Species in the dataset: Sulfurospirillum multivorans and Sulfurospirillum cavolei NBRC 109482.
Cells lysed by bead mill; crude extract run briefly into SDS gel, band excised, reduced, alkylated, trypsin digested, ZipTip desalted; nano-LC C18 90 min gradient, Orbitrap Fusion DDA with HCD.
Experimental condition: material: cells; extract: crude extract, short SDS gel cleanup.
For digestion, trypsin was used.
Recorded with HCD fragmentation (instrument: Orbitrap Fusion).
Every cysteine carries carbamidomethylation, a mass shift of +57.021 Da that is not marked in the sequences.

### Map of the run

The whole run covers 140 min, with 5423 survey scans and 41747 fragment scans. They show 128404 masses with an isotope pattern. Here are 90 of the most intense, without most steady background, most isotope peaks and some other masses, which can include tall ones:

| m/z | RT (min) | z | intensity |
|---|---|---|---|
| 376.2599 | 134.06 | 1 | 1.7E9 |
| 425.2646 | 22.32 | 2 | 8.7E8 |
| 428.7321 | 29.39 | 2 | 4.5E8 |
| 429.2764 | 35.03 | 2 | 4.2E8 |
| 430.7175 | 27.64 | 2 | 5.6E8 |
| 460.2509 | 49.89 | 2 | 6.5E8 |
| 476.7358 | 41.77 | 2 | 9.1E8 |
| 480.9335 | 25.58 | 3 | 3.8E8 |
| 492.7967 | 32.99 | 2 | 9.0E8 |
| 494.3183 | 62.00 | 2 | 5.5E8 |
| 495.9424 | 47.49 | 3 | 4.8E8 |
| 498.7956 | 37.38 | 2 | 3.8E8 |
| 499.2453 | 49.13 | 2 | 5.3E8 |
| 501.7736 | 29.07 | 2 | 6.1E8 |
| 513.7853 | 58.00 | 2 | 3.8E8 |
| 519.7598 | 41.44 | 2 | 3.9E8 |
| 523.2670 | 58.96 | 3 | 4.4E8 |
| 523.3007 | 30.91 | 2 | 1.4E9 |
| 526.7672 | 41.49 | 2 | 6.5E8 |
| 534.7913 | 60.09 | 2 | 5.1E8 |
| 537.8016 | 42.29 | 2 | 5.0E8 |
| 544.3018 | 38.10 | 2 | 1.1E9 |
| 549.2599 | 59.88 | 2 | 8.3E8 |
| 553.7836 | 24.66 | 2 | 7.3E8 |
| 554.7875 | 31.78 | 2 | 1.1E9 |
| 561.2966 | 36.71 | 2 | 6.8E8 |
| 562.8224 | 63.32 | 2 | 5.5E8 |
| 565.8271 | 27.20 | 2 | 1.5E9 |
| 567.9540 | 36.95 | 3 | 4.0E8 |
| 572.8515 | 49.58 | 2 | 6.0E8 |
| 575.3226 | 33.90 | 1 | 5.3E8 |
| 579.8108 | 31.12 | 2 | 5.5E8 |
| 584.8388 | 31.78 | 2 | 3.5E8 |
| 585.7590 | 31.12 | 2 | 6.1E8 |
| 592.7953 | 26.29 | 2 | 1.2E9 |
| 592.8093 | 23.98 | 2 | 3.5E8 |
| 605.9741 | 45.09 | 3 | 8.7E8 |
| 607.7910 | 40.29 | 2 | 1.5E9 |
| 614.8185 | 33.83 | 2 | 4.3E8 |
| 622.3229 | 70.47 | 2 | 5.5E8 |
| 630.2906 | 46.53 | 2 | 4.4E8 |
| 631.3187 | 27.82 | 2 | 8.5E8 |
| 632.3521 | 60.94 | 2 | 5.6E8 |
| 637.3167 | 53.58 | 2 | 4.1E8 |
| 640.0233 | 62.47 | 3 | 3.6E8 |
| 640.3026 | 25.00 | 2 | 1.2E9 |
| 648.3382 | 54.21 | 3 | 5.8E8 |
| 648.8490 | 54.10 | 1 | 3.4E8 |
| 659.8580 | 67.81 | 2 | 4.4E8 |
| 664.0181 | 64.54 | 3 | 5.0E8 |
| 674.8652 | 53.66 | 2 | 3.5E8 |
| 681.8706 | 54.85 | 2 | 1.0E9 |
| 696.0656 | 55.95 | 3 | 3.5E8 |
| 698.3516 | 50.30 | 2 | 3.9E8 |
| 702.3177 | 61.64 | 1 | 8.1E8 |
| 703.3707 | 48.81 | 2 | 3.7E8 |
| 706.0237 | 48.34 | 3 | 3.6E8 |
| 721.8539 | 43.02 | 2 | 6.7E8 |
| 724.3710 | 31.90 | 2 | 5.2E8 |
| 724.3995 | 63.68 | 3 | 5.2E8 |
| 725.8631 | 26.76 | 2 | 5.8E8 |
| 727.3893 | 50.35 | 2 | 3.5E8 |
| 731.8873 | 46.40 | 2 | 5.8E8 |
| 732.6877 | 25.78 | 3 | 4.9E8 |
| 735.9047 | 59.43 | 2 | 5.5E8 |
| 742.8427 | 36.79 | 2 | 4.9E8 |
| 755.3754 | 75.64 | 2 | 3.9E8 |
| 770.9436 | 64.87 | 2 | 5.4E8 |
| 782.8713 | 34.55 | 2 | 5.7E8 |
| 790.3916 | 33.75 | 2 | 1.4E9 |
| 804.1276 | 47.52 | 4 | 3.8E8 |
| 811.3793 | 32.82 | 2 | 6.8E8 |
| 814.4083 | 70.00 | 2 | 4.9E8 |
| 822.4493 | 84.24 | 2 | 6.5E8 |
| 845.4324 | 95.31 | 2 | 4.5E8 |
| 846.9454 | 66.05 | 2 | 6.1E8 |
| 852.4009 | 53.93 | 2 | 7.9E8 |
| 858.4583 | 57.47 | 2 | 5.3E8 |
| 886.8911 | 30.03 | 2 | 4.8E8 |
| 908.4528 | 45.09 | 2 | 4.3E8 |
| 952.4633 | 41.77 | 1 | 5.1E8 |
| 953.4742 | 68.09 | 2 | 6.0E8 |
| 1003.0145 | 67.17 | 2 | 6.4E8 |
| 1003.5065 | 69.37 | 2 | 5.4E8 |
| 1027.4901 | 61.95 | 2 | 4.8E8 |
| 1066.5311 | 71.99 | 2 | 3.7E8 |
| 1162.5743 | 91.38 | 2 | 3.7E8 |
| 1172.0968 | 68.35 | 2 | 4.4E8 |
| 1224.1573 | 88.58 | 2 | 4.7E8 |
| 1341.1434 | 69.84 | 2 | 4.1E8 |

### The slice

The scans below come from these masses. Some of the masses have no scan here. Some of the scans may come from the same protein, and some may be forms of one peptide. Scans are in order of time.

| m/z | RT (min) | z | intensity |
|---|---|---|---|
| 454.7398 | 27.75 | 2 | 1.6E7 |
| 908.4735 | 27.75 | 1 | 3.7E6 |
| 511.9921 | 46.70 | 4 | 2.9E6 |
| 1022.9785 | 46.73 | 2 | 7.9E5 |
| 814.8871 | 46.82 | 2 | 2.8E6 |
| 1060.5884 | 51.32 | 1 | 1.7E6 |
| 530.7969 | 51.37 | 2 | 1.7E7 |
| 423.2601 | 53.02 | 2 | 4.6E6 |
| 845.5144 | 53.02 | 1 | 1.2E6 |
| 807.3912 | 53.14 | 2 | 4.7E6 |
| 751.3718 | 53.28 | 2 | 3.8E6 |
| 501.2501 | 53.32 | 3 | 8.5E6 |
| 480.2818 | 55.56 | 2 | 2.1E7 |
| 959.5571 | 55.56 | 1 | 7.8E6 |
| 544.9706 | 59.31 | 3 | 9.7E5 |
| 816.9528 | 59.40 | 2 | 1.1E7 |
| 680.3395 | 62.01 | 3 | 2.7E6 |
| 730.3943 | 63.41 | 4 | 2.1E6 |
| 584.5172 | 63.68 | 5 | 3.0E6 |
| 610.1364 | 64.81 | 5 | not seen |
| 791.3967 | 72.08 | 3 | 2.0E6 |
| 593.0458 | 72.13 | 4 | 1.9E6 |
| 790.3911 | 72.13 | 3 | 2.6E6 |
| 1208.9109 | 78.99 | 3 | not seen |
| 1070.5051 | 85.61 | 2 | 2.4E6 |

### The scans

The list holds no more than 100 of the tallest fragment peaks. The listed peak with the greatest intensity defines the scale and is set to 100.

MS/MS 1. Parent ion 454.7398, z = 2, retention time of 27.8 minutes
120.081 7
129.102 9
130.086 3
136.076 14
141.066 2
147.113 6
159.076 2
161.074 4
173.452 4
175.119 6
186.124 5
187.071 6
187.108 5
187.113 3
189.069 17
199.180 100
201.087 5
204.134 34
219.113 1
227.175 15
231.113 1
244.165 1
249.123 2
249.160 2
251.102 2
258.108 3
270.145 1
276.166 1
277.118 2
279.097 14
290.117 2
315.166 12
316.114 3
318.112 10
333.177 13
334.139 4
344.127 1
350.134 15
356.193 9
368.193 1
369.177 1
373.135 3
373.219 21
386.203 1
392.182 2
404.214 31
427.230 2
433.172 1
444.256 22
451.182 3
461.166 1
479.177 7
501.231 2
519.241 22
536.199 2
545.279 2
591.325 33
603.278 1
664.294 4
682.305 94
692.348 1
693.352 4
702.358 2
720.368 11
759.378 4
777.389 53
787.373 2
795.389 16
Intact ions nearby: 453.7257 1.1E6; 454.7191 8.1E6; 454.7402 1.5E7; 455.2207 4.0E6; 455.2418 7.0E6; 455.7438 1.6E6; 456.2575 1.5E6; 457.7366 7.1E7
Ranked matches:
1. LIYDAEGK, very strong
Fragment matches: 147.113 = y1; 204.134 = y2; 333.177 = y3; 404.214 = y4; 519.241 = y5; 682.305 = y6; 795.389 = y7; 227.175 = b2; 129.102 = y1-18; 130.086 = y1-17; 186.124 = y2-18; 187.108 = y2-17; 315.166 = y3-18; 386.203 = y4-18; 501.231 = y5-18; 664.294 = y6-18; 199.180 = a2; 159.076 = int DA-28; 187.071 = int DA; 201.087 = int AE; 251.102 = int YD-28; 258.108 = int AEG; 279.097 = int YD; 316.114 = int DAE; 350.134 = int YDA; 373.135 = int DAEG; 392.182 = int IYD; 479.177 = int YDAE; 136.076 = imm. Y

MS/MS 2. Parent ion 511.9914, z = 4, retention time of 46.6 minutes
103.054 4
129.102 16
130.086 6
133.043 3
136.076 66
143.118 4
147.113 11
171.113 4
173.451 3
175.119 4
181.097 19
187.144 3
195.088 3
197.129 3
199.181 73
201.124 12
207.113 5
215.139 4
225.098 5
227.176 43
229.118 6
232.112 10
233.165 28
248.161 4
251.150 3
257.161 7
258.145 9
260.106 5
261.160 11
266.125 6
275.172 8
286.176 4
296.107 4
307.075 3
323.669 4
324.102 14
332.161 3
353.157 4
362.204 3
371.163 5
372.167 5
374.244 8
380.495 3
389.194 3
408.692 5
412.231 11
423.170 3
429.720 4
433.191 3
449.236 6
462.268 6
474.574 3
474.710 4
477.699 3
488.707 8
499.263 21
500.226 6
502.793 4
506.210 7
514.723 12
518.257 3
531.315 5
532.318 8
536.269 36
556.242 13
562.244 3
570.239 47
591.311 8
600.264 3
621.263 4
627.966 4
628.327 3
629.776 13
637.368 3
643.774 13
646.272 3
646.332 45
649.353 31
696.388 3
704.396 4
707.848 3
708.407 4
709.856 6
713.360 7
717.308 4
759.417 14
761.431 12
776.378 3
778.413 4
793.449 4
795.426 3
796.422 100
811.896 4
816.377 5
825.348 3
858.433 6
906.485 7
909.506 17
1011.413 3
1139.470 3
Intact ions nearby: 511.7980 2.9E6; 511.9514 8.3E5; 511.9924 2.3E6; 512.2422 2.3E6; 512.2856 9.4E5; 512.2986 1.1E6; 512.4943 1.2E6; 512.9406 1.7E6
Ranked matches:
1. YCVAHGHEGQFLFSHQK, very strong
Fragment matches: 147.113 = y1; 275.172 = y2; 412.231 = y3; 499.263 = y4; 646.332 = y5; 323.669 = y5^2+; 759.417 = y6; 906.485 = y7; 707.848 = y12^2+; 776.378 = y13^2+; 811.896 = y14^2+; 627.966 = y16^3+; 324.102 = b2; 423.170 = b3; 825.348 = b7; 477.699 = b8^2+; 1011.413 = b9; 506.210 = b9^2+; 1139.470 = b10; 570.239 = b10^2+; 380.495 = b10^3+; 643.774 = b11^2+; 129.102 = y1-18; 130.086 = y1-17; 257.161 = y2-18; 258.145 = y2-17; 628.327 = y5-18; 296.107 = a2; 266.125 = int AHG; 353.157 = int SHQ; 372.167 = int FSH; 500.226 = int FSHQ; 133.043 = imm. C(cam); 136.076 = imm. Y

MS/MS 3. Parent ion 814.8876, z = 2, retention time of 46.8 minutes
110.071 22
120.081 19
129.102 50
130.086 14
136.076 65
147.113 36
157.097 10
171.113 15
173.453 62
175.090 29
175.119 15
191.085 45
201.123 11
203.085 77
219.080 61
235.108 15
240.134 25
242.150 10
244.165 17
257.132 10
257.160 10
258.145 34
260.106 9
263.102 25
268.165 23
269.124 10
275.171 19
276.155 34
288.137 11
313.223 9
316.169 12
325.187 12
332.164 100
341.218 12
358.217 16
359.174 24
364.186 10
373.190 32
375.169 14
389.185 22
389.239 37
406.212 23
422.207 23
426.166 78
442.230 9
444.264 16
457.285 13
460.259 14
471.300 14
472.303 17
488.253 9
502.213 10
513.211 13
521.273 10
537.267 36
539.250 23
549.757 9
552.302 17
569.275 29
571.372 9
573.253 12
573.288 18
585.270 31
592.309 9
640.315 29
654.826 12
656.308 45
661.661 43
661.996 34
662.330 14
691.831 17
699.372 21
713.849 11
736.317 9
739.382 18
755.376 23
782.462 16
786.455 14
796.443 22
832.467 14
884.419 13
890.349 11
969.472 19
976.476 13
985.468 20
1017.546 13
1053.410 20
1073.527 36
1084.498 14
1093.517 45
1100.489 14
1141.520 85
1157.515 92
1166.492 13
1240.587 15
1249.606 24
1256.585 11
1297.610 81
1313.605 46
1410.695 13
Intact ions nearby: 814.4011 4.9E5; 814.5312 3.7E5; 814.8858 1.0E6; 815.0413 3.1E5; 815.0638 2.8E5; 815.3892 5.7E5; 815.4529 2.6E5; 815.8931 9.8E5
Ranked matches:
1. M[+15.9949]AIGVGDTEVAYMQK, weak
2. MAIGVGDTEVAYM[+15.9949]QK, weak
Fragment matches, taking the likeliest candidate: 147.113 = y1; 275.171 = y2; 406.212 = y3; 569.275 = y4; 640.315 = y5; 739.382 = y6; 969.472 = y8; 1084.498 = y9; 1141.520 = y10; 1240.587 = y11; 1297.610 = y12; 1410.695 = y13; 219.080 = b2; 332.164 = b3; 389.185 = b4; 488.253 = b5; 129.102 = y1-18; 130.086 = y1-17; 257.160 = y2-18; 258.145 = y2-17; 268.165 = b3-64; 325.187 = b4-64; 191.085 = a2; 460.259 = a5; 242.150 = int AIG; 341.218 = int AIGV; 136.076 = imm. Y

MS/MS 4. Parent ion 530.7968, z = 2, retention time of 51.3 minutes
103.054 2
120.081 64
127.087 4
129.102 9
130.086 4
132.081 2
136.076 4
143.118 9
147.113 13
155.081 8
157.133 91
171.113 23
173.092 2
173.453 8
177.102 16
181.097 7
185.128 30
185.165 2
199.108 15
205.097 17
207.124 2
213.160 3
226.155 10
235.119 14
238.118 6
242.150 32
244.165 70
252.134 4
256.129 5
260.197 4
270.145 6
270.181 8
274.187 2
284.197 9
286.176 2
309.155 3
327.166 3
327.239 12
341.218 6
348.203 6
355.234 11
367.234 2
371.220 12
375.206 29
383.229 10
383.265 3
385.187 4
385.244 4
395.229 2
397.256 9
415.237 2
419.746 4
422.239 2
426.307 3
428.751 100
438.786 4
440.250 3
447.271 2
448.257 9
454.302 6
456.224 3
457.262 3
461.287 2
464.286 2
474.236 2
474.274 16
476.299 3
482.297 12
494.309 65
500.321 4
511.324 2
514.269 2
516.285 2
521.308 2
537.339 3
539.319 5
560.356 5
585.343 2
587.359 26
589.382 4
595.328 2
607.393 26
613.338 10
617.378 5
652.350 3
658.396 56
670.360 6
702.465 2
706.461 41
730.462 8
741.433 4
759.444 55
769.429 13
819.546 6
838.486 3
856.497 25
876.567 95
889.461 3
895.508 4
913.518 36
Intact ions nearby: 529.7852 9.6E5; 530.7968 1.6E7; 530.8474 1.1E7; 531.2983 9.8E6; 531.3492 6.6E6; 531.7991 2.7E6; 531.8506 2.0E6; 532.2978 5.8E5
Ranked matches:
1. FGPTALVMPK, very strong
Fragment matches: 147.113 = y1; 244.165 = y2; 375.206 = y3; 474.274 = y4; 587.359 = y5; 658.396 = y6; 759.444 = y7; 856.497 = y8; 428.751 = y8^2+; 913.518 = y9; 457.262 = y9^2+; 205.097 = b2; 474.236 = b5; 129.102 = y1-18; 130.086 = y1-17; 226.155 = y2-18; 741.433 = y7-18; 371.220 = y7-18^2+; 838.486 = y8-18; 419.746 = y8-18^2+; 895.508 = y9-18; 448.257 = y9-18^2+; 385.187 = b4-18; 456.224 = b5-18; 177.102 = a2; 127.087 = int GP-28; 155.081 = int GP; 171.113 = int PT-28; 173.092 = int TA; 181.097 = int PT-18; 185.165 = int LV-28; 199.108 = int PT; 213.160 = int LV; 238.118 = int GPT-18; 252.134 = int PTA-18; 256.129 = int GPT; 270.145 = int PTA; 284.197 = int ALV; 286.176 = int TAL; 327.166 = int GPTA; 383.229 = int PTAL; 385.244 = int TALV; 415.237 = int ALVM; 482.297 = int PTALV; 613.338 = int PTALVM; 120.081 = imm. F
Probably co-isolated: AIGLVLPHLK, 2+, precursor 530.85. Ions: 185.128 = b2; 242.150 = b3; 260.197 = y2; 355.234 = b4; 397.256 = y3; 454.302 = b5; 494.309 = y4; 607.393 = y5; 706.461 = y6; 819.546 = y7; 876.567 = y8

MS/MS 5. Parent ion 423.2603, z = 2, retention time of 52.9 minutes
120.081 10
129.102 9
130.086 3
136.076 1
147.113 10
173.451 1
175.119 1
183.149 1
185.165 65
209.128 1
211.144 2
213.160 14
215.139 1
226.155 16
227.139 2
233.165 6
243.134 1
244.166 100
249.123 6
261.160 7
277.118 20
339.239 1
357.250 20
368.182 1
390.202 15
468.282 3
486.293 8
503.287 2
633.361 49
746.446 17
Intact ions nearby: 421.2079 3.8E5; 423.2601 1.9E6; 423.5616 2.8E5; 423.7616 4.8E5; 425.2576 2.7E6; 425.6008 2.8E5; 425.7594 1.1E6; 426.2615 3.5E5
Ranked matches:
1. VLFELPK, very strong
Fragment matches: 147.113 = y1; 244.166 = y2; 357.250 = y3; 486.293 = y4; 633.361 = y5; 746.446 = y6; 213.160 = b2; 129.102 = y1-18; 130.086 = y1-17; 226.155 = y2-18; 227.139 = y2-17; 339.239 = y3-18; 468.282 = y4-18; 185.165 = a2; 183.149 = int LP-28; 211.144 = int LP; 215.139 = int EL-28; 233.165 = int LF-28; 243.134 = int EL; 249.123 = int FE-28; 261.160 = int LF; 277.118 = int FE; 390.202 = int LFE; 503.287 = int LFEL; 120.081 = imm. F

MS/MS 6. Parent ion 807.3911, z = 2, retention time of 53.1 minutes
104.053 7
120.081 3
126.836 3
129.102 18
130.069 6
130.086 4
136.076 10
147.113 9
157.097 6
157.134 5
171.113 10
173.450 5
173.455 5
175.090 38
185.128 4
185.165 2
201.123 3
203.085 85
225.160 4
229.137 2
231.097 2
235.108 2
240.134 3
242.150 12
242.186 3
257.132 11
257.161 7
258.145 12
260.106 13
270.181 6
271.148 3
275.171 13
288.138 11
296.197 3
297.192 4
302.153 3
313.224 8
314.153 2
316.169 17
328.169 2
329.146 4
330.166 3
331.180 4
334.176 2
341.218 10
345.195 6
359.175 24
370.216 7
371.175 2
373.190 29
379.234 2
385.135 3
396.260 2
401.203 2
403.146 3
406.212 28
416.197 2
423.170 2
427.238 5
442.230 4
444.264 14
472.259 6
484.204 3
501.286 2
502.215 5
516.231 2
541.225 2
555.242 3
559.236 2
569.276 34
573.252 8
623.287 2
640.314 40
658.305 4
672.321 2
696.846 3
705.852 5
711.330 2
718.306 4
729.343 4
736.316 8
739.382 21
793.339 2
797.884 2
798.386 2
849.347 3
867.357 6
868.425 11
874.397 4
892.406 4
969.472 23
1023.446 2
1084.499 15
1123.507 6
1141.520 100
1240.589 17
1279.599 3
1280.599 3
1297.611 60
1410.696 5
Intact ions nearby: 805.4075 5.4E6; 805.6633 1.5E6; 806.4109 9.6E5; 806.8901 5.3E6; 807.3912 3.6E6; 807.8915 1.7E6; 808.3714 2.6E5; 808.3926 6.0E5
Ranked matches:
1. MAIGVGDTEVAYMQK picked at isotope +1, very strong
Fragment matches: 147.113 = y1; 275.171 = y2; 406.212 = y3; 569.276 = y4; 640.314 = y5; 739.382 = y6; 868.425 = y7; 969.472 = y8; 1084.499 = y9; 1141.520 = y10; 1240.589 = y11; 1297.611 = y12; 1410.696 = y13; 705.852 = y13^2+; 203.085 = b2; 316.169 = b3; 373.190 = b4; 472.259 = b5; 874.397 = b9; 129.102 = y1-18; 130.086 = y1-17; 257.161 = y2-18; 258.145 = y2-17; 623.287 = y5-17; 1123.507 = y10-18; 1279.599 = y12-18; 696.846 = y13-18^2+; 175.090 = a2; 345.195 = a4; 444.264 = a5; 797.884 = precursor-18^2+; 157.097 = int GV; 157.134 = int AI-28; 171.113 = int IG; 185.128 = int AI; 231.097 = int TE; 235.108 = int AY; 242.150 = int AIG; 260.106 = int MQ; 270.181 = int IGV; 329.146 = int GVGD; 330.166 = int TEV; 334.176 = int VAY; 341.218 = int AIGV; 401.203 = int TEVA; 403.146 = int GDTE; 423.170 = int YMQ; 104.053 = imm. M; 136.076 = imm. Y; 798.386 = precursor-18^2+ iso1; 1280.599 = y12-18 iso1

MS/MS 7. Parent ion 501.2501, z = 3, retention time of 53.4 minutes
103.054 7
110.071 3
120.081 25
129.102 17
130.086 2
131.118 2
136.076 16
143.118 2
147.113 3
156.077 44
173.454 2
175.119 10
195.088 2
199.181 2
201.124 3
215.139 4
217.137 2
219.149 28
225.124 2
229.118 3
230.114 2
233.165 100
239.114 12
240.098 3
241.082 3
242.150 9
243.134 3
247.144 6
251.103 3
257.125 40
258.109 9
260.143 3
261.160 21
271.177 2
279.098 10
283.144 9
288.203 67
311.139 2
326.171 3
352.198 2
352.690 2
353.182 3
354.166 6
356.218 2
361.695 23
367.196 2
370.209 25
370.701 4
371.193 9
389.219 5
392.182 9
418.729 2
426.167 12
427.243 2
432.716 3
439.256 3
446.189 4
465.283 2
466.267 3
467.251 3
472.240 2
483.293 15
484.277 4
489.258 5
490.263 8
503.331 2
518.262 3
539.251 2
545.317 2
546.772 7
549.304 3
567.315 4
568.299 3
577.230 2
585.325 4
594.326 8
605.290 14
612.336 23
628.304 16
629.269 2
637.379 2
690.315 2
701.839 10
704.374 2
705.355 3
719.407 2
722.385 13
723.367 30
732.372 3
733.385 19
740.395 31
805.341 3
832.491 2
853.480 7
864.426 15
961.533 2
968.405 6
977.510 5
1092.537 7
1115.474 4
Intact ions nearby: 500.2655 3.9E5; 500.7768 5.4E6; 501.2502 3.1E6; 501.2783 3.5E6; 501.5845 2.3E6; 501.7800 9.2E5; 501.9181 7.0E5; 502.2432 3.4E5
Ranked matches:
1. VFYDLMKDSDIR, very strong
Fragment matches: 175.119 = y1; 288.203 = y2; 490.263 = y4; 605.290 = y5; 733.385 = y6; 367.196 = y6^2+; 864.426 = y7; 432.716 = y7^2+; 977.510 = y8; 489.258 = y8^2+; 1092.537 = y9; 546.772 = y9^2+; 628.304 = y10^2+; 701.839 = y11^2+; 247.144 = b2; 271.177 = y2-17; 219.149 = a2; 392.182 = int YDL; 426.167 = int FYD; 446.189 = int KDSD; 539.251 = int FYDL; 120.081 = imm. F; 136.076 = imm. Y
Probably co-isolated: FLQEILTH, 2+, precursor 500.78. Ions: 156.077 = y1; 257.125 = y2; 261.160 = b2; 370.209 = y3; 389.219 = b3; 483.293 = y4; 518.262 = b4; 612.336 = y5; 740.395 = y6; 853.480 = y7

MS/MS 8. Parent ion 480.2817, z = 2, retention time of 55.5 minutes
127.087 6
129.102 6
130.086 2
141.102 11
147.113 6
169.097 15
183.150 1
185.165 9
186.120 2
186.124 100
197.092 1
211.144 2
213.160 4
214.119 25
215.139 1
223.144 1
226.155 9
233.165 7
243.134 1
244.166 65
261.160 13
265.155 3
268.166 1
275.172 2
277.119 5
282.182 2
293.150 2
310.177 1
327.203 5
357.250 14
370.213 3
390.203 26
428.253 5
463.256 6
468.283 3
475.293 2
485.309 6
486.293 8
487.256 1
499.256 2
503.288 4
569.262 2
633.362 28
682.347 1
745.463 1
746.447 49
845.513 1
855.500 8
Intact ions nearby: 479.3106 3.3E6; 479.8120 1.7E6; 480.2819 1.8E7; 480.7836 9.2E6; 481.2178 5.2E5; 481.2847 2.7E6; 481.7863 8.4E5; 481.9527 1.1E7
Against scan 5, this peptide measures about 114.04 Da heavier. Recurring here: scan 5's y1, y2, y3, y4, y5 and y6. Shifted by that mass: scan 5's b2 to 327.203 (b3 here).
Ranked matches:
1. NVLFELPK, very strong
Fragment matches: 147.113 = y1; 244.166 = y2; 357.250 = y3; 486.293 = y4; 633.362 = y5; 746.447 = y6; 845.513 = y7; 214.119 = b2; 327.203 = b3; 129.102 = y1-18; 130.086 = y1-17; 226.155 = y2-18; 468.283 = y4-18; 197.092 = b2-17; 310.177 = b3-17; 186.124 = a2; 183.150 = int LP-28; 185.165 = int VL-28; 211.144 = int LP; 213.160 = int VL; 215.139 = int EL-28; 233.165 = int LF-28; 243.134 = int EL; 261.160 = int LF; 277.119 = int FE; 390.203 = int LFE; 487.256 = int FELP; 503.288 = int LFEL

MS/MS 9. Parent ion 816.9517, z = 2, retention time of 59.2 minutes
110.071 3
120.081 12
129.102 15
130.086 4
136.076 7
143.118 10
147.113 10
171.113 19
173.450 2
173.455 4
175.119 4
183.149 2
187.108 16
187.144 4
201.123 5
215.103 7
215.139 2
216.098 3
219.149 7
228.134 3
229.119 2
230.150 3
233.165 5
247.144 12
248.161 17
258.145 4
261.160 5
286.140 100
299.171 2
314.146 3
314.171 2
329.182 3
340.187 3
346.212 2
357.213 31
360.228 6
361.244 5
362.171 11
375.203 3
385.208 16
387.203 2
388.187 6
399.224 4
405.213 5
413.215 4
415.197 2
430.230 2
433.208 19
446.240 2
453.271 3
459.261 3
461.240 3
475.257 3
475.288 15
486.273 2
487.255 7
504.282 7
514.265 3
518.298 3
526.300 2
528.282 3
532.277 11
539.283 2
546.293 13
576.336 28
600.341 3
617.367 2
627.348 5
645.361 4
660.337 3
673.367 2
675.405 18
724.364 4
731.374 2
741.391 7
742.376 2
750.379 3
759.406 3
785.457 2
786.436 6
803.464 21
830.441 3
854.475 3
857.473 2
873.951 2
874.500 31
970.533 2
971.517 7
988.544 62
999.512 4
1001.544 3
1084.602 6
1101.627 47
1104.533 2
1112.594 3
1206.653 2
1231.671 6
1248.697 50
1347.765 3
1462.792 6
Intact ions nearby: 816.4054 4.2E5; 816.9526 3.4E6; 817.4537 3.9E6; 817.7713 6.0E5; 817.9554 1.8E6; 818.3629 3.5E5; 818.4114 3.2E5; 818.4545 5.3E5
Ranked matches:
1. VADVFLNAQVTNITK, very strong
Fragment matches: 147.113 = y1; 248.161 = y2; 361.244 = y3; 475.288 = y4; 576.336 = y5; 675.405 = y6; 803.464 = y7; 874.500 = y8; 988.544 = y9; 1101.627 = y10; 1248.697 = y11; 1347.765 = y12; 1462.792 = y13; 171.113 = b2; 286.140 = b3; 385.208 = b4; 532.277 = b5; 645.361 = b6; 759.406 = b7; 830.441 = b8; 129.102 = y1-18; 130.086 = y1-17; 230.150 = y2-18; 785.457 = y7-18; 786.436 = y7-17; 857.473 = y8-17; 970.533 = y9-18; 971.517 = y9-17; 1084.602 = y10-17; 1231.671 = y11-17; 514.265 = b5-18; 627.348 = b6-18; 741.391 = b7-18; 742.376 = b7-17; 143.118 = a2; 258.145 = a3; 357.213 = a4; 504.282 = a5; 617.367 = a6; 187.108 = int DV-28; 187.144 = int IT-28; 201.123 = int VT; 215.103 = int DV; 215.139 = int IT; 216.098 = int TN; 219.149 = int VF-28; 228.134 = int LN; 233.165 = int FL-28; 247.144 = int VF; 261.160 = int FL; 299.171 = int LNA; 314.146 = int NAQ; 329.182 = int QVT; 360.228 = int VFL; 362.171 = int DVF; 375.203 = int FLN; 413.215 = int NAQV; 430.230 = int TNIT; 433.208 = int ADVF; 446.240 = int FLNA; 475.257 = int DVFL; 120.081 = imm. F

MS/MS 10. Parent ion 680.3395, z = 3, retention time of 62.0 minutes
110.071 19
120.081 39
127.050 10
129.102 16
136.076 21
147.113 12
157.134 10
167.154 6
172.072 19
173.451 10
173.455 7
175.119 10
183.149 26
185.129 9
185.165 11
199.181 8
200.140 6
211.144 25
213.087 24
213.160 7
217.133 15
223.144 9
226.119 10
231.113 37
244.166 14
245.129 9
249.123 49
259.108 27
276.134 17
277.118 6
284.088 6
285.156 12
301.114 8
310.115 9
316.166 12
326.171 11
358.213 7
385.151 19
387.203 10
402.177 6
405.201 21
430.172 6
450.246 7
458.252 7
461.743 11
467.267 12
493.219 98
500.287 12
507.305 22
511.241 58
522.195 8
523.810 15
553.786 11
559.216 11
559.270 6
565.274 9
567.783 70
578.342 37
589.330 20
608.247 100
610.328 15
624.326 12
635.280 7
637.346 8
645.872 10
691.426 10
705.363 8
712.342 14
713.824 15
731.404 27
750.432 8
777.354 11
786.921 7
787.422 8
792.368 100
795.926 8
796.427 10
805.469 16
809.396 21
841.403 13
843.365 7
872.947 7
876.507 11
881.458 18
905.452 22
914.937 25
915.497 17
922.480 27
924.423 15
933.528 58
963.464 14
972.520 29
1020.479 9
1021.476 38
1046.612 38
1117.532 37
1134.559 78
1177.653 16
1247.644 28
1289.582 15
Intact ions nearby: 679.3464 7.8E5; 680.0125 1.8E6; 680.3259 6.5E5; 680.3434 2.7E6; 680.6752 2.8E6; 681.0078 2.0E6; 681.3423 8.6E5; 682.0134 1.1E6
Ranked matches:
1. LPFAALHGDPDILADGCTR, very strong
Fragment matches: 175.119 = y1; 493.219 = y4; 608.247 = y5; 792.368 = y7; 905.452 = y8; 1020.479 = y9; 1117.532 = y10; 559.270 = y10^2+; 1289.582 = y12; 713.824 = y13^2+; 841.403 = y16^2+; 914.937 = y17^2+; 963.464 = y18^2+; 211.144 = b2; 358.213 = b3; 500.287 = b5; 750.432 = b7; 922.480 = b9; 461.743 = b9^2+; 1134.559 = b11; 567.783 = b11^2+; 1247.644 = b12; 624.326 = b12^2+; 183.149 = a2; 157.134 = int AL-28; 185.129 = int AL; 213.087 = int DP; 217.133 = int PF-28; 245.129 = int PF; 310.115 = int HGD; 316.166 = int PFA; 326.171 = int PDI; 387.203 = int PFAA; 637.346 = int PFAALH; 110.071 = imm. H; 120.081 = imm. F
Probably co-isolated: AGFIGPIGLECVK, 2+, precursor 680.87. Ions: 147.113 = y1; 276.134 = b3; 705.363 = y6; 915.497 = y8; 972.520 = y9

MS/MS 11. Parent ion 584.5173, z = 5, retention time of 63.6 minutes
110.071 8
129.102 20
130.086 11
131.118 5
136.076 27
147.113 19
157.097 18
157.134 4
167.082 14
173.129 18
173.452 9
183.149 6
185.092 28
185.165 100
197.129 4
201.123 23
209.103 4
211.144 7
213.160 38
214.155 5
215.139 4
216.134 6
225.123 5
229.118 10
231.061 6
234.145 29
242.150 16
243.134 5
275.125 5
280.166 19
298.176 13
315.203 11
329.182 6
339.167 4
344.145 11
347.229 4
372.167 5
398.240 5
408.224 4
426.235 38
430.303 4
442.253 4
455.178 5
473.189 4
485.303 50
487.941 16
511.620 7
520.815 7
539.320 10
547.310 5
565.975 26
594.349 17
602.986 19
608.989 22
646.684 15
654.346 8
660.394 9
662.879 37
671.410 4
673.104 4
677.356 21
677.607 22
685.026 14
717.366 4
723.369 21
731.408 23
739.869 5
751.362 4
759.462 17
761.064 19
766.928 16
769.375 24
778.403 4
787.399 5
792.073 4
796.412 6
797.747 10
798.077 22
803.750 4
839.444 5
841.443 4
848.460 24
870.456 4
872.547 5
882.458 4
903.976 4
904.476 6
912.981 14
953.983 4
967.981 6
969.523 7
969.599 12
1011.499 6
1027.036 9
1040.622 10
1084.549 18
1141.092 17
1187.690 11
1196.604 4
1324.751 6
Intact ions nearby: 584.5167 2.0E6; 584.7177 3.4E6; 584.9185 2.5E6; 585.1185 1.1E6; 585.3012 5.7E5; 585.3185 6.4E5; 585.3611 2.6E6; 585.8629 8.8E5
Ranked matches:
1. IVPSLQLDDLEYAHHFGGVRPQVISK, very strong
Fragment matches: 147.113 = y1; 234.145 = y2; 347.229 = y3; 671.410 = y6; 1040.622 = y10; 520.815 = y10^2+; 1187.690 = y11; 594.349 = y11^2+; 1324.751 = y12; 662.879 = y12^2+; 442.253 = y12^3+; 731.408 = y13^2+; 487.941 = y13^3+; 766.928 = y14^2+; 511.620 = y14^3+; 848.460 = y15^2+; 565.975 = y15^3+; 912.981 = y16^2+; 608.989 = y16^3+; 969.523 = y17^2+; 646.684 = y17^3+; 1027.036 = y18^2+; 685.026 = y18^3+; 1084.549 = y19^2+; 723.369 = y19^3+; 1141.092 = y20^2+; 761.064 = y20^3+; 803.750 = y21^3+; 841.443 = y22^3+; 870.456 = y23^3+; 213.160 = b2; 129.102 = y1-18; 130.086 = y1-17; 216.134 = y2-18; 215.139 = y4-17^2+; 903.976 = y16-18^2+; 904.476 = y16-17^2+; 1196.604 = y21-17^2+; 185.165 = a2; 157.097 = int GV; 167.082 = int PS-18; 185.092 = int PS; 197.129 = int VP; 209.103 = int AH; 214.155 = int LQ-28; 225.123 = int LE-18; 229.118 = int LD; 231.061 = int DD; 242.150 = int LQ; 243.134 = int LE; 275.125 = int HH; 329.182 = int SLQ; 344.145 = int LDD; 372.167 = int YAH; 426.235 = int PSLQ; 473.189 = int DDLE; 539.320 = int PSLQL; 654.346 = int PSLQLD; 110.071 = imm. H; 136.076 = imm. Y
Probably co-isolated: LSPLVLIEASK, 2+, precursor 585.36. Ions: 201.123 = b2; 298.176 = b3; 547.310 = y5; 660.394 = y6; 759.462 = y7; 872.547 = y8; 969.599 = y9

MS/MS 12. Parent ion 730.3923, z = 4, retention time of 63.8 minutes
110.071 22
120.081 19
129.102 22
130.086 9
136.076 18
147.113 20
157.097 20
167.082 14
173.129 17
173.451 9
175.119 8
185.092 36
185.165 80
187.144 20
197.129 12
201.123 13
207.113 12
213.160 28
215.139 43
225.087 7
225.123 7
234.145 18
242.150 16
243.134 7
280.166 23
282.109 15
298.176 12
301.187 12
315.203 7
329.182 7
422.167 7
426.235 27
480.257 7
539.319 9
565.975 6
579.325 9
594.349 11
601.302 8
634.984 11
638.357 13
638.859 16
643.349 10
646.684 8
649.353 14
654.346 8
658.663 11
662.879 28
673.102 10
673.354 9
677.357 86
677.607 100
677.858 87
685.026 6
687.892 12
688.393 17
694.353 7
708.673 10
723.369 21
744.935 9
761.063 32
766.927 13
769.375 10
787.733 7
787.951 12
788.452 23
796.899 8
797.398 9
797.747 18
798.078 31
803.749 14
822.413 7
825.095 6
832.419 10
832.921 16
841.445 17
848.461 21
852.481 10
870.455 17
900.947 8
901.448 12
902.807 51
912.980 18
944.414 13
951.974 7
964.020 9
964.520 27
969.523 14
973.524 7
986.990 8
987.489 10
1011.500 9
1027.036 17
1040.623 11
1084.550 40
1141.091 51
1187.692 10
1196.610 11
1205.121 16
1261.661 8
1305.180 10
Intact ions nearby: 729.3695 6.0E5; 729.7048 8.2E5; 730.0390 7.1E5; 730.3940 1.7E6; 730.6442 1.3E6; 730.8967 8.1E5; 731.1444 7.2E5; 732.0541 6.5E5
The same neutral mass as scan 11, at another charge and at about the same time. Recurring here: that scan's y18^3+, y19^2+, y19^3+, y20^2+, y20^3+, y21^3+, y22^3+ and y23^3+.
Ranked matches:
1. IVPSLQLDDLEYAHHFGGVRPQVISK, very strong
Fragment matches: 147.113 = y1; 234.145 = y2; 1040.623 = y10; 1187.692 = y11; 594.349 = y11^2+; 662.879 = y12^2+; 766.927 = y14^2+; 848.461 = y15^2+; 565.975 = y15^3+; 912.980 = y16^2+; 969.523 = y17^2+; 646.684 = y17^3+; 1027.036 = y18^2+; 685.026 = y18^3+; 1084.550 = y19^2+; 723.369 = y19^3+; 1141.091 = y20^2+; 761.063 = y20^3+; 1205.121 = y21^2+; 803.749 = y21^3+; 1261.661 = y22^2+; 841.445 = y22^3+; 1305.180 = y23^2+; 870.455 = y23^3+; 902.807 = y24^3+; 677.357 = y24^4+; 213.160 = b2; 825.095 = b22^3+; 129.102 = y1-18; 130.086 = y1-17; 215.139 = y4-17^2+; 1196.610 = y21-17^2+; 185.165 = a2; 973.524 = precursor^3+; 157.097 = int GV; 167.082 = int PS-18; 173.129 = int SL-28; 185.092 = int PS; 197.129 = int VP; 201.123 = int SL; 225.123 = int LE-18; 242.150 = int LQ; 243.134 = int LE; 280.166 = int PSL-18; 298.176 = int PSL; 329.182 = int SLQ; 426.235 = int PSLQ; 539.319 = int PSLQL; 654.346 = int PSLQLD; 110.071 = imm. H; 120.081 = imm. F; 136.076 = imm. Y; 677.607 = y24^4+ iso1; 677.858 = y24^4+ iso2
Probably co-isolated: TLATHALSIFGDHQDVYAAR, 3+, precursor 729.37. Ions: 175.119 = y1; 480.257 = y4; 579.325 = y5; 694.353 = y6; 822.413 = y7

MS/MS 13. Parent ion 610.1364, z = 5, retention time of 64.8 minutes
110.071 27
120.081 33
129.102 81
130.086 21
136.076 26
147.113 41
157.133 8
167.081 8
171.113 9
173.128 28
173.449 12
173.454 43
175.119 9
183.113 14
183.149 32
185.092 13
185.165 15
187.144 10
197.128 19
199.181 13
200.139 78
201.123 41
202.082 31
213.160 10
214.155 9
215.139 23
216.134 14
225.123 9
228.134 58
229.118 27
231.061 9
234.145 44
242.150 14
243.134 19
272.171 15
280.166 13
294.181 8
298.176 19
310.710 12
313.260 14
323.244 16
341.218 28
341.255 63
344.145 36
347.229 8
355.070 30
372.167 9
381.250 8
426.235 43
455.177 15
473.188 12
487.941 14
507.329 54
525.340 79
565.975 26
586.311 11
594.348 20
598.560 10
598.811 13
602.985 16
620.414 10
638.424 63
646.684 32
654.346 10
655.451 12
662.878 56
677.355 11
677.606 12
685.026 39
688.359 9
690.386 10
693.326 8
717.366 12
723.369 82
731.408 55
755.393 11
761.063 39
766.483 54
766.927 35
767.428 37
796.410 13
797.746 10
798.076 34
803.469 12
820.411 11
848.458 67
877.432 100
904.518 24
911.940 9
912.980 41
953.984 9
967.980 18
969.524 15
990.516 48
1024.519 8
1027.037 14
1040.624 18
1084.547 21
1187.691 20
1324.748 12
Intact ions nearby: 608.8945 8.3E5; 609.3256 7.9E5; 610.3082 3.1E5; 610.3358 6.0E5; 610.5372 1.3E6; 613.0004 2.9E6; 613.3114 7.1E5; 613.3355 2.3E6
Relative to scan 11, this peptide measures about 128.10 Da heavier. The peaks in common include that scan's y16^2+, y17^2+, y17^3+, y18^2+, y18^3+, y19^2+, y19^3+ and y20^3+. Moved by the same mass: scan 11's b2 to 341.255 (b3 here).
Ranked matches:
1. KIVPSLQLDDLEYAHHFGGVRPQVISK, very strong
Fragment matches: 147.113 = y1; 234.145 = y2; 347.229 = y3; 1040.624 = y10; 1187.691 = y11; 594.348 = y11^2+; 1324.748 = y12; 662.878 = y12^2+; 731.408 = y13^2+; 487.941 = y13^3+; 766.927 = y14^2+; 848.458 = y15^2+; 565.975 = y15^3+; 912.980 = y16^2+; 969.524 = y17^2+; 646.684 = y17^3+; 1027.037 = y18^2+; 685.026 = y18^3+; 1084.547 = y19^2+; 723.369 = y19^3+; 761.063 = y20^3+; 341.255 = b3; 525.340 = b5; 638.424 = b6; 766.483 = b7; 129.102 = y1-18; 130.086 = y1-17; 216.134 = y2-18; 215.139 = y4-17^2+; 323.244 = b3-18; 507.329 = b5-18; 620.414 = b6-18; 310.710 = b6-18^2+; 313.260 = a3; 167.081 = int PS-18; 173.128 = int SL-28; 183.113 = int SL-18; 185.092 = int PS; 185.165 = int IV-28; 197.128 = int VP; 201.123 = int SL; 213.160 = int IV; 214.155 = int LQ-28; 225.123 = int LE-18; 229.118 = int LD; 231.061 = int DD; 242.150 = int LQ; 243.134 = int LE; 280.166 = int PSL-18; 298.176 = int PSL; 344.145 = int LDD; 372.167 = int YAH; 426.235 = int PSLQ; 473.188 = int DDLE; 654.346 = int PSLQLD; 110.071 = imm. H; 120.081 = imm. F; 136.076 = imm. Y; 767.428 = y14^2+ iso1
Probably co-isolated: NLIGSFWQPR, 2+, precursor 609.33. Ions: 175.119 = y1; 228.134 = b2; 272.171 = y2; 341.218 = b3; 586.311 = y4; 820.411 = y6; 877.432 = y7; 990.516 = y8

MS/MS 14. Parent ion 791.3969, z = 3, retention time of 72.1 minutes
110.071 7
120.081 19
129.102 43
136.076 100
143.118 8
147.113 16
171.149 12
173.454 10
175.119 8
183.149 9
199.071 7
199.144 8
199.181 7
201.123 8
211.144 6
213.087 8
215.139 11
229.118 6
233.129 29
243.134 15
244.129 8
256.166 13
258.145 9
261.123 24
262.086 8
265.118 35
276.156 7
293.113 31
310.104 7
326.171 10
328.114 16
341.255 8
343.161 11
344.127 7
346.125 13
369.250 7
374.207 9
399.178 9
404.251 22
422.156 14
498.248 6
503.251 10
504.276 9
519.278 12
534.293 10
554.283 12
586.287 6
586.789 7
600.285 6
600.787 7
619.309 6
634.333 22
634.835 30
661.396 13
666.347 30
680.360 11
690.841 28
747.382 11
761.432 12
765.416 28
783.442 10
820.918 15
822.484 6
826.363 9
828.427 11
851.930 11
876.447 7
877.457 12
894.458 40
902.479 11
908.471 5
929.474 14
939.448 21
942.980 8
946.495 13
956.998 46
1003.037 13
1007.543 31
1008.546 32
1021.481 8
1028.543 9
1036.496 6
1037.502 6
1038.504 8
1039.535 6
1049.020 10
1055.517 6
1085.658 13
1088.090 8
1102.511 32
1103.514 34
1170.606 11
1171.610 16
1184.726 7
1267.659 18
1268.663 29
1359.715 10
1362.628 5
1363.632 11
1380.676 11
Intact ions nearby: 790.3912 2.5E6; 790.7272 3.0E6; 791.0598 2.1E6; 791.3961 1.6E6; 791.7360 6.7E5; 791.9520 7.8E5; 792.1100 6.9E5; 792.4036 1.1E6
Ranked matches:
1. YEEFKELYPYLEVFDKEK picked at isotope +3, very strong
Fragment matches: 147.113 = y1; 276.156 = y2; 404.251 = y3; 519.278 = y4; 666.347 = y5; 765.416 = y6; 894.458 = y7; 1007.543 = y8; 504.276 = y8^2+; 1170.606 = y9; 1267.659 = y10; 634.333 = y10^2+; 293.113 = b2; 422.156 = b3; 826.363 = b6; 939.448 = b7; 1102.511 = b8; 600.285 = b9^2+; 1362.628 = b10; 129.102 = y1-18; 258.145 = y2-18; 374.207 = y6-18^2+; 876.447 = y7-18; 1038.504 = b16-18^2+; 1103.514 = b17-17^2+; 265.118 = a2; 201.123 = int EV-28; 215.139 = int EL-28; 229.118 = int EV; 233.129 = int YP-28; 243.134 = int EL; 244.129 = int DK; 261.123 = int YP; 503.251 = int ELYP; 534.293 = int KELY; 120.081 = imm. F; 136.076 = imm. Y; 600.787 = b9^2+ iso1; 634.835 = y10^2+ iso1; 877.457 = y7-18 iso1; 1008.546 = y8 iso1; 1171.610 = y9 iso1; 1268.663 = y10 iso1; 1363.632 = b10 iso1

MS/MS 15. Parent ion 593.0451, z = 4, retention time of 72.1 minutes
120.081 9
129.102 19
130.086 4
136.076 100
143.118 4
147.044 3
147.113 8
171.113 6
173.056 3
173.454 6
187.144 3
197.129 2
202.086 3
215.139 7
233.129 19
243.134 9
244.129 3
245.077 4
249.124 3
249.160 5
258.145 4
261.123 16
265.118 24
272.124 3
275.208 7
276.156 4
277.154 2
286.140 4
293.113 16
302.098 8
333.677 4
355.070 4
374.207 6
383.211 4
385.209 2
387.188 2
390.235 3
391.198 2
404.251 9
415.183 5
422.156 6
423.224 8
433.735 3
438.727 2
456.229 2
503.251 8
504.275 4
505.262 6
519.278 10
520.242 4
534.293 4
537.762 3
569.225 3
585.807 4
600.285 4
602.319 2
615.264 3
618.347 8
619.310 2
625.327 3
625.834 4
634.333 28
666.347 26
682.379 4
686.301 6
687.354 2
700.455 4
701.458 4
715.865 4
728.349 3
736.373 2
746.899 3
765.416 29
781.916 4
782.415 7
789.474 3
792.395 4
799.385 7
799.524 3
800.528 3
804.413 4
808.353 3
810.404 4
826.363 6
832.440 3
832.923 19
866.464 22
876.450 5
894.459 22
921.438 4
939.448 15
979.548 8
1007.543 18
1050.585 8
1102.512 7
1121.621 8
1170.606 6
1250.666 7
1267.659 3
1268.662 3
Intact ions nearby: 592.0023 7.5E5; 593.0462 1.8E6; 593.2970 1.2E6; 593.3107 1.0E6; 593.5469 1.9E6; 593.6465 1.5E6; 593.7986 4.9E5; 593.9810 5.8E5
Ranked matches:
1. YEEFKELYPYLEVFDKEK, very strong
Fragment matches: 147.113 = y1; 276.156 = y2; 404.251 = y3; 519.278 = y4; 666.347 = y5; 333.677 = y5^2+; 765.416 = y6; 383.211 = y6^2+; 894.459 = y7; 1007.543 = y8; 504.275 = y8^2+; 1170.606 = y9; 585.807 = y9^2+; 1267.659 = y10; 634.333 = y10^2+; 423.224 = y10^3+; 715.865 = y11^2+; 293.113 = b2; 422.156 = b3; 569.225 = b4; 826.363 = b6; 939.448 = b7; 1102.512 = b8; 600.285 = b9^2+; 129.102 = y1-18; 130.086 = y1-17; 258.145 = y2-18; 374.207 = y6-18^2+; 876.450 = y7-18; 438.727 = y7-18^2+; 625.327 = y10-18^2+; 808.353 = b6-18; 921.438 = b7-18; 265.118 = a2; 215.139 = int EL-28; 233.129 = int YP-28; 243.134 = int EL; 244.129 = int DK; 249.160 = int LY-28; 261.123 = int YP; 277.154 = int LY; 391.198 = int FDK; 503.251 = int ELYP; 520.242 = int FDKE; 534.293 = int KELY; 602.319 = int PYLEV; 120.081 = imm. F; 136.076 = imm. Y; 625.834 = y10-18^2+ iso1; 1268.662 = y10 iso1

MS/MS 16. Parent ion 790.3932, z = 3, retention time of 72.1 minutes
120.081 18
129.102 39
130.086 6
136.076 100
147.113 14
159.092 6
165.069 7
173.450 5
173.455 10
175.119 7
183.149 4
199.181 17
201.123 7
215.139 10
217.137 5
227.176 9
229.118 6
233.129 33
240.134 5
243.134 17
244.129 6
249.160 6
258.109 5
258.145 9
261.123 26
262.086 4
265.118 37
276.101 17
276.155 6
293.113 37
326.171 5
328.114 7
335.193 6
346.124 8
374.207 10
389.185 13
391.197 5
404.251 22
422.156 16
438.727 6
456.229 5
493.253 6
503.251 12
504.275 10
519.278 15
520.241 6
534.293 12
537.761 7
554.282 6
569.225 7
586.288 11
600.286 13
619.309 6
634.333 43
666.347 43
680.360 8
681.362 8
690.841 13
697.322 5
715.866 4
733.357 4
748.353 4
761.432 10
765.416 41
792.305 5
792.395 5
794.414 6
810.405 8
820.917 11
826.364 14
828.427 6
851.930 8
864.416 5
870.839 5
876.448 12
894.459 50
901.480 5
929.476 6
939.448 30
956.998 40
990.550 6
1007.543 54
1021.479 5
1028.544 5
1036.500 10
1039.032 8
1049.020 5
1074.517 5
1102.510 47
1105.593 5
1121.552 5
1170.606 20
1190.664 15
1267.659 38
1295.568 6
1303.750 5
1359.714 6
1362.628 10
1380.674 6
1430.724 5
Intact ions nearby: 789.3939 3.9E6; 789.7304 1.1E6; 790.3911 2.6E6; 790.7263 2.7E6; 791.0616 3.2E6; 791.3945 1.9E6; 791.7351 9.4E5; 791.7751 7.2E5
The same neutral mass as scan 15, at another charge and at about the same time. Shared peaks include that scan's y6, y7, y8, y8^2+, y9, y10, y10^2+ and y11^2+.
Ranked matches:
1. YEEFKELYPYLEVFDKEK, very strong
Fragment matches: 147.113 = y1; 276.155 = y2; 404.251 = y3; 519.278 = y4; 666.347 = y5; 765.416 = y6; 894.459 = y7; 1007.543 = y8; 504.275 = y8^2+; 1170.606 = y9; 1267.659 = y10; 634.333 = y10^2+; 1430.724 = y11; 715.866 = y11^2+; 1039.032 = y16^2+; 293.113 = b2; 422.156 = b3; 569.225 = b4; 697.322 = b5; 826.364 = b6; 939.448 = b7; 1102.510 = b8; 600.286 = b9^2+; 1362.628 = b10; 129.102 = y1-18; 130.086 = y1-17; 258.145 = y2-18; 374.207 = y6-18^2+; 876.448 = y7-18; 438.727 = y7-18^2+; 265.118 = a2; 1074.517 = a8; 201.123 = int EV-28; 215.139 = int EL-28; 229.118 = int EV; 233.129 = int YP-28; 243.134 = int EL; 244.129 = int DK; 261.123 = int YP; 391.197 = int FDK; 503.251 = int ELYP; 520.241 = int FDKE; 534.293 = int KELY; 120.081 = imm. F; 136.076 = imm. Y

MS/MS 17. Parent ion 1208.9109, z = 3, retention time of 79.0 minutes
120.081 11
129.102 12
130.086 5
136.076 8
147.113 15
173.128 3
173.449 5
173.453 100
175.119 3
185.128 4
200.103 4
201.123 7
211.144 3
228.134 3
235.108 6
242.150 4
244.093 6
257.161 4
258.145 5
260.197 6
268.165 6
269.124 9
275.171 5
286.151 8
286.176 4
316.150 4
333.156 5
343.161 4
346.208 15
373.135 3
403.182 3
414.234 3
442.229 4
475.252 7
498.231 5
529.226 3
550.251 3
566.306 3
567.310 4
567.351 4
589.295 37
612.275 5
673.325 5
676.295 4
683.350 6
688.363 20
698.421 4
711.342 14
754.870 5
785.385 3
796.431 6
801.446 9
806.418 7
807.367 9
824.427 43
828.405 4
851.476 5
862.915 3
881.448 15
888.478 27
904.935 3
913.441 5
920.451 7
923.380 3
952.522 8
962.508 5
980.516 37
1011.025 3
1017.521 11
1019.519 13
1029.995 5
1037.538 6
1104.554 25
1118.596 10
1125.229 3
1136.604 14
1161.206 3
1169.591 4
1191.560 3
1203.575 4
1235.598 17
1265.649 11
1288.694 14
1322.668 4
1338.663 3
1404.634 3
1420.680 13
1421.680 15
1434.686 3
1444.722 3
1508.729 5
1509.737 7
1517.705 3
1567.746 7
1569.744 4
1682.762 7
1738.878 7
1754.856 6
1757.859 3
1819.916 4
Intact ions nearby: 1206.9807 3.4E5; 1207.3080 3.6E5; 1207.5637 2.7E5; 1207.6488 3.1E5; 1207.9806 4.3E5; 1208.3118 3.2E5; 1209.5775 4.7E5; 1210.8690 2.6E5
Ranked matches:
1. ERPDNVIGVGVEGGEFSTVDFGQMSESLVNEAQK, very strong
Fragment matches: 147.113 = y1; 275.171 = y2; 346.208 = y3; 475.252 = y4; 589.295 = y5; 688.363 = y6; 801.446 = y7; 888.478 = y8; 1017.521 = y9; 1104.554 = y10; 1235.598 = y11; 1420.680 = y13; 1567.746 = y14; 1682.762 = y15; 286.151 = b2; 498.231 = b4; 612.275 = b5; 711.342 = b6; 824.427 = b7; 881.448 = b8; 980.516 = b9; 1037.538 = b10; 1136.604 = b11; 1265.649 = b12; 1322.668 = b13; 1508.729 = b15; 754.870 = b15^2+; 828.405 = b16^2+; 129.102 = y1-18; 130.086 = y1-17; 257.161 = y2-18; 258.145 = y2-17; 673.325 = y12-18^2+; 269.124 = b2-17; 806.418 = b7-18; 962.508 = b9-18; 1019.519 = b10-18; 1118.596 = b11-18; 862.915 = b17-18^2+; 913.441 = b18-18^2+; 683.350 = a6; 796.431 = a7; 952.522 = a9; 173.128 = int TV-28; 200.103 = int AQ; 201.123 = int TV; 235.108 = int FS; 244.093 = int NE; 316.150 = int TVD; 333.156 = int FGQ; 343.161 = int VNE; 373.135 = int EGGE; 403.182 = int STVD; 414.234 = int SLVN; 442.229 = int DNVI; 120.081 = imm. F; 1421.680 = y13 iso1; 1509.737 = b15 iso1

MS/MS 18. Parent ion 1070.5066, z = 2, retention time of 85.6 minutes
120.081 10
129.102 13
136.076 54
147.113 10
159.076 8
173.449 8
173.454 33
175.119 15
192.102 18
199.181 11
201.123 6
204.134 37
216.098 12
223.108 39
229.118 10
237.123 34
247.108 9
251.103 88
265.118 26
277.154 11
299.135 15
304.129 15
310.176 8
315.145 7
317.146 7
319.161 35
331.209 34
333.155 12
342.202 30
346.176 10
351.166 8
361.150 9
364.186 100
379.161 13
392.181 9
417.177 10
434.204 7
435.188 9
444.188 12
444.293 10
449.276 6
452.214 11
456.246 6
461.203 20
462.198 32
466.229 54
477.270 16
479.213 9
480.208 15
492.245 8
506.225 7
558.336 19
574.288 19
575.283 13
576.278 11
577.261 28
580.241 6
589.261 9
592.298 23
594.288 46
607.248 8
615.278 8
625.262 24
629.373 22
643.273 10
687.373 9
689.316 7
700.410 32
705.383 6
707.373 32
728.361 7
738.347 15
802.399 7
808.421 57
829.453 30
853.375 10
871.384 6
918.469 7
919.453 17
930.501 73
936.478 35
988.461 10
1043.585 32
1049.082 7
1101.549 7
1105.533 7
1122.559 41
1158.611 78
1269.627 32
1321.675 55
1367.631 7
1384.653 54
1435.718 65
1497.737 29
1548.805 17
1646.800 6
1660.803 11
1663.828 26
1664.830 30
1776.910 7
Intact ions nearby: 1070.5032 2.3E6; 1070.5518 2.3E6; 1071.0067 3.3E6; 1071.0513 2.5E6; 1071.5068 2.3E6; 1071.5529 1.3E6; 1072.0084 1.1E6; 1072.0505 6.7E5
Ranked matches:
1. YTGGTYLDFWQTLQFDGK, very strong
Fragment matches: 147.113 = y1; 204.134 = y2; 319.161 = y3; 466.229 = y4; 594.288 = y5; 707.373 = y6; 808.421 = y7; 936.478 = y8; 1122.559 = y9; 1269.627 = y10; 1384.653 = y11; 1497.737 = y12; 1660.803 = y13; 265.118 = b2; 379.161 = b4; 480.208 = b5; 643.273 = b6; 871.384 = b8; 129.102 = y1-18; 576.278 = y5-18; 577.261 = y5-17; 918.469 = y8-18; 919.453 = y8-17; 1105.533 = y9-17; 1367.631 = y11-17; 247.108 = b2-18; 304.129 = b3-18; 361.150 = b4-18; 462.198 = b5-18; 625.262 = b6-18; 738.347 = b7-18; 853.375 = b8-18; 237.123 = a2; 351.166 = a4; 452.214 = a5; 615.278 = a6; 216.098 = int TGG; 317.146 = int TGGT; 392.181 = int YLD; 120.081 = imm. F; 136.076 = imm. Y
Probably co-isolated: SYLIDLNYDITEAANIGVR, 2+, precursor 1070.55. Ions: 175.119 = y1; 251.103 = b2; 331.209 = y3; 364.186 = b3; 444.293 = y4; 477.270 = b4; 558.336 = y5; 592.298 = b5; 629.373 = y6; 700.410 = y7; 705.383 = b6; 829.453 = y8; 930.501 = y9; 1043.585 = y10; 1158.611 = y11; 1321.675 = y12; 1435.718 = y13; 1548.805 = y14; 1663.828 = y15; 1776.910 = y16

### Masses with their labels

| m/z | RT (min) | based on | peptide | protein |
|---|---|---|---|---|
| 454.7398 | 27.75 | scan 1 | LIYDAEGK | mqo |
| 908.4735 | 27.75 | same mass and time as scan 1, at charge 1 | LIYDAEGK | mqo |
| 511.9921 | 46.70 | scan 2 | YCVAHGHEGQFLFSHQK | mqo |
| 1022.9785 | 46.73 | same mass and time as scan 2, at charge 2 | YCVAHGHEGQFLFSHQK | mqo |
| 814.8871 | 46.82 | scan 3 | M[+15.9949]AIGVGDTEVAYMQK (site uncertain) | mqo |
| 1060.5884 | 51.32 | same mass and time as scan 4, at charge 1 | FGPTALVMPK | mqo |
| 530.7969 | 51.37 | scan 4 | FGPTALVMPK | mqo |
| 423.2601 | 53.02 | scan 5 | VLFELPK | mqo |
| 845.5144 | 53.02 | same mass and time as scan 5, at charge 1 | VLFELPK | mqo |
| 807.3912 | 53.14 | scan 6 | MAIGVGDTEVAYMQK picked at isotope +1 | mqo |
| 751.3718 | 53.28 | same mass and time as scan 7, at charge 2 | VFYDLMKDSDIR | mqo |
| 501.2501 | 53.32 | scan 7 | VFYDLMKDSDIR | mqo |
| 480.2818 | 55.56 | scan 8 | NVLFELPK | mqo |
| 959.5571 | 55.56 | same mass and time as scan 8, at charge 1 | NVLFELPK | mqo |
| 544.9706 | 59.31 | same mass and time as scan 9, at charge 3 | VADVFLNAQVTNITK | mqo |
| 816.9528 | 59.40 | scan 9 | VADVFLNAQVTNITK | mqo |
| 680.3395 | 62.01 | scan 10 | LPFAALHGDPDILADGCTR | mqo |
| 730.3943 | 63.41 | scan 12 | IVPSLQLDDLEYAHHFGGVRPQVISK | mqo |
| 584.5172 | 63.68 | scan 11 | IVPSLQLDDLEYAHHFGGVRPQVISK | mqo |
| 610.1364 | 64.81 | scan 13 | KIVPSLQLDDLEYAHHFGGVRPQVISK | mqo |
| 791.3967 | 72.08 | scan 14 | YEEFKELYPYLEVFDKEK picked at isotope +3 | mqo |
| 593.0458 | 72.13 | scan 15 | YEEFKELYPYLEVFDKEK | mqo |
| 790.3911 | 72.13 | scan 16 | YEEFKELYPYLEVFDKEK | mqo |
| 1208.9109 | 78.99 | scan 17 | ERPDNVIGVGVEGGEFSTVDFGQMSESLVNEAQK | mqo |
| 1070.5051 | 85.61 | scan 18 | YTGGTYLDFWQTLQFDGK | mqo |

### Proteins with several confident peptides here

- Scans 1, 2, 3, 4, 5, 6, 7, 8, 9, 10, 11, 12, 13, 14, 15, 16, 17 and 18: 14 peptides of malate dehydrogenase (quinone) (mqo, A0AA86ALZ3). These scans cover residues 83-114, 116-133, 141-182, 187-201, 270-298, 302-319, 323-334, 340-347 and 359-385 of its 446 residues.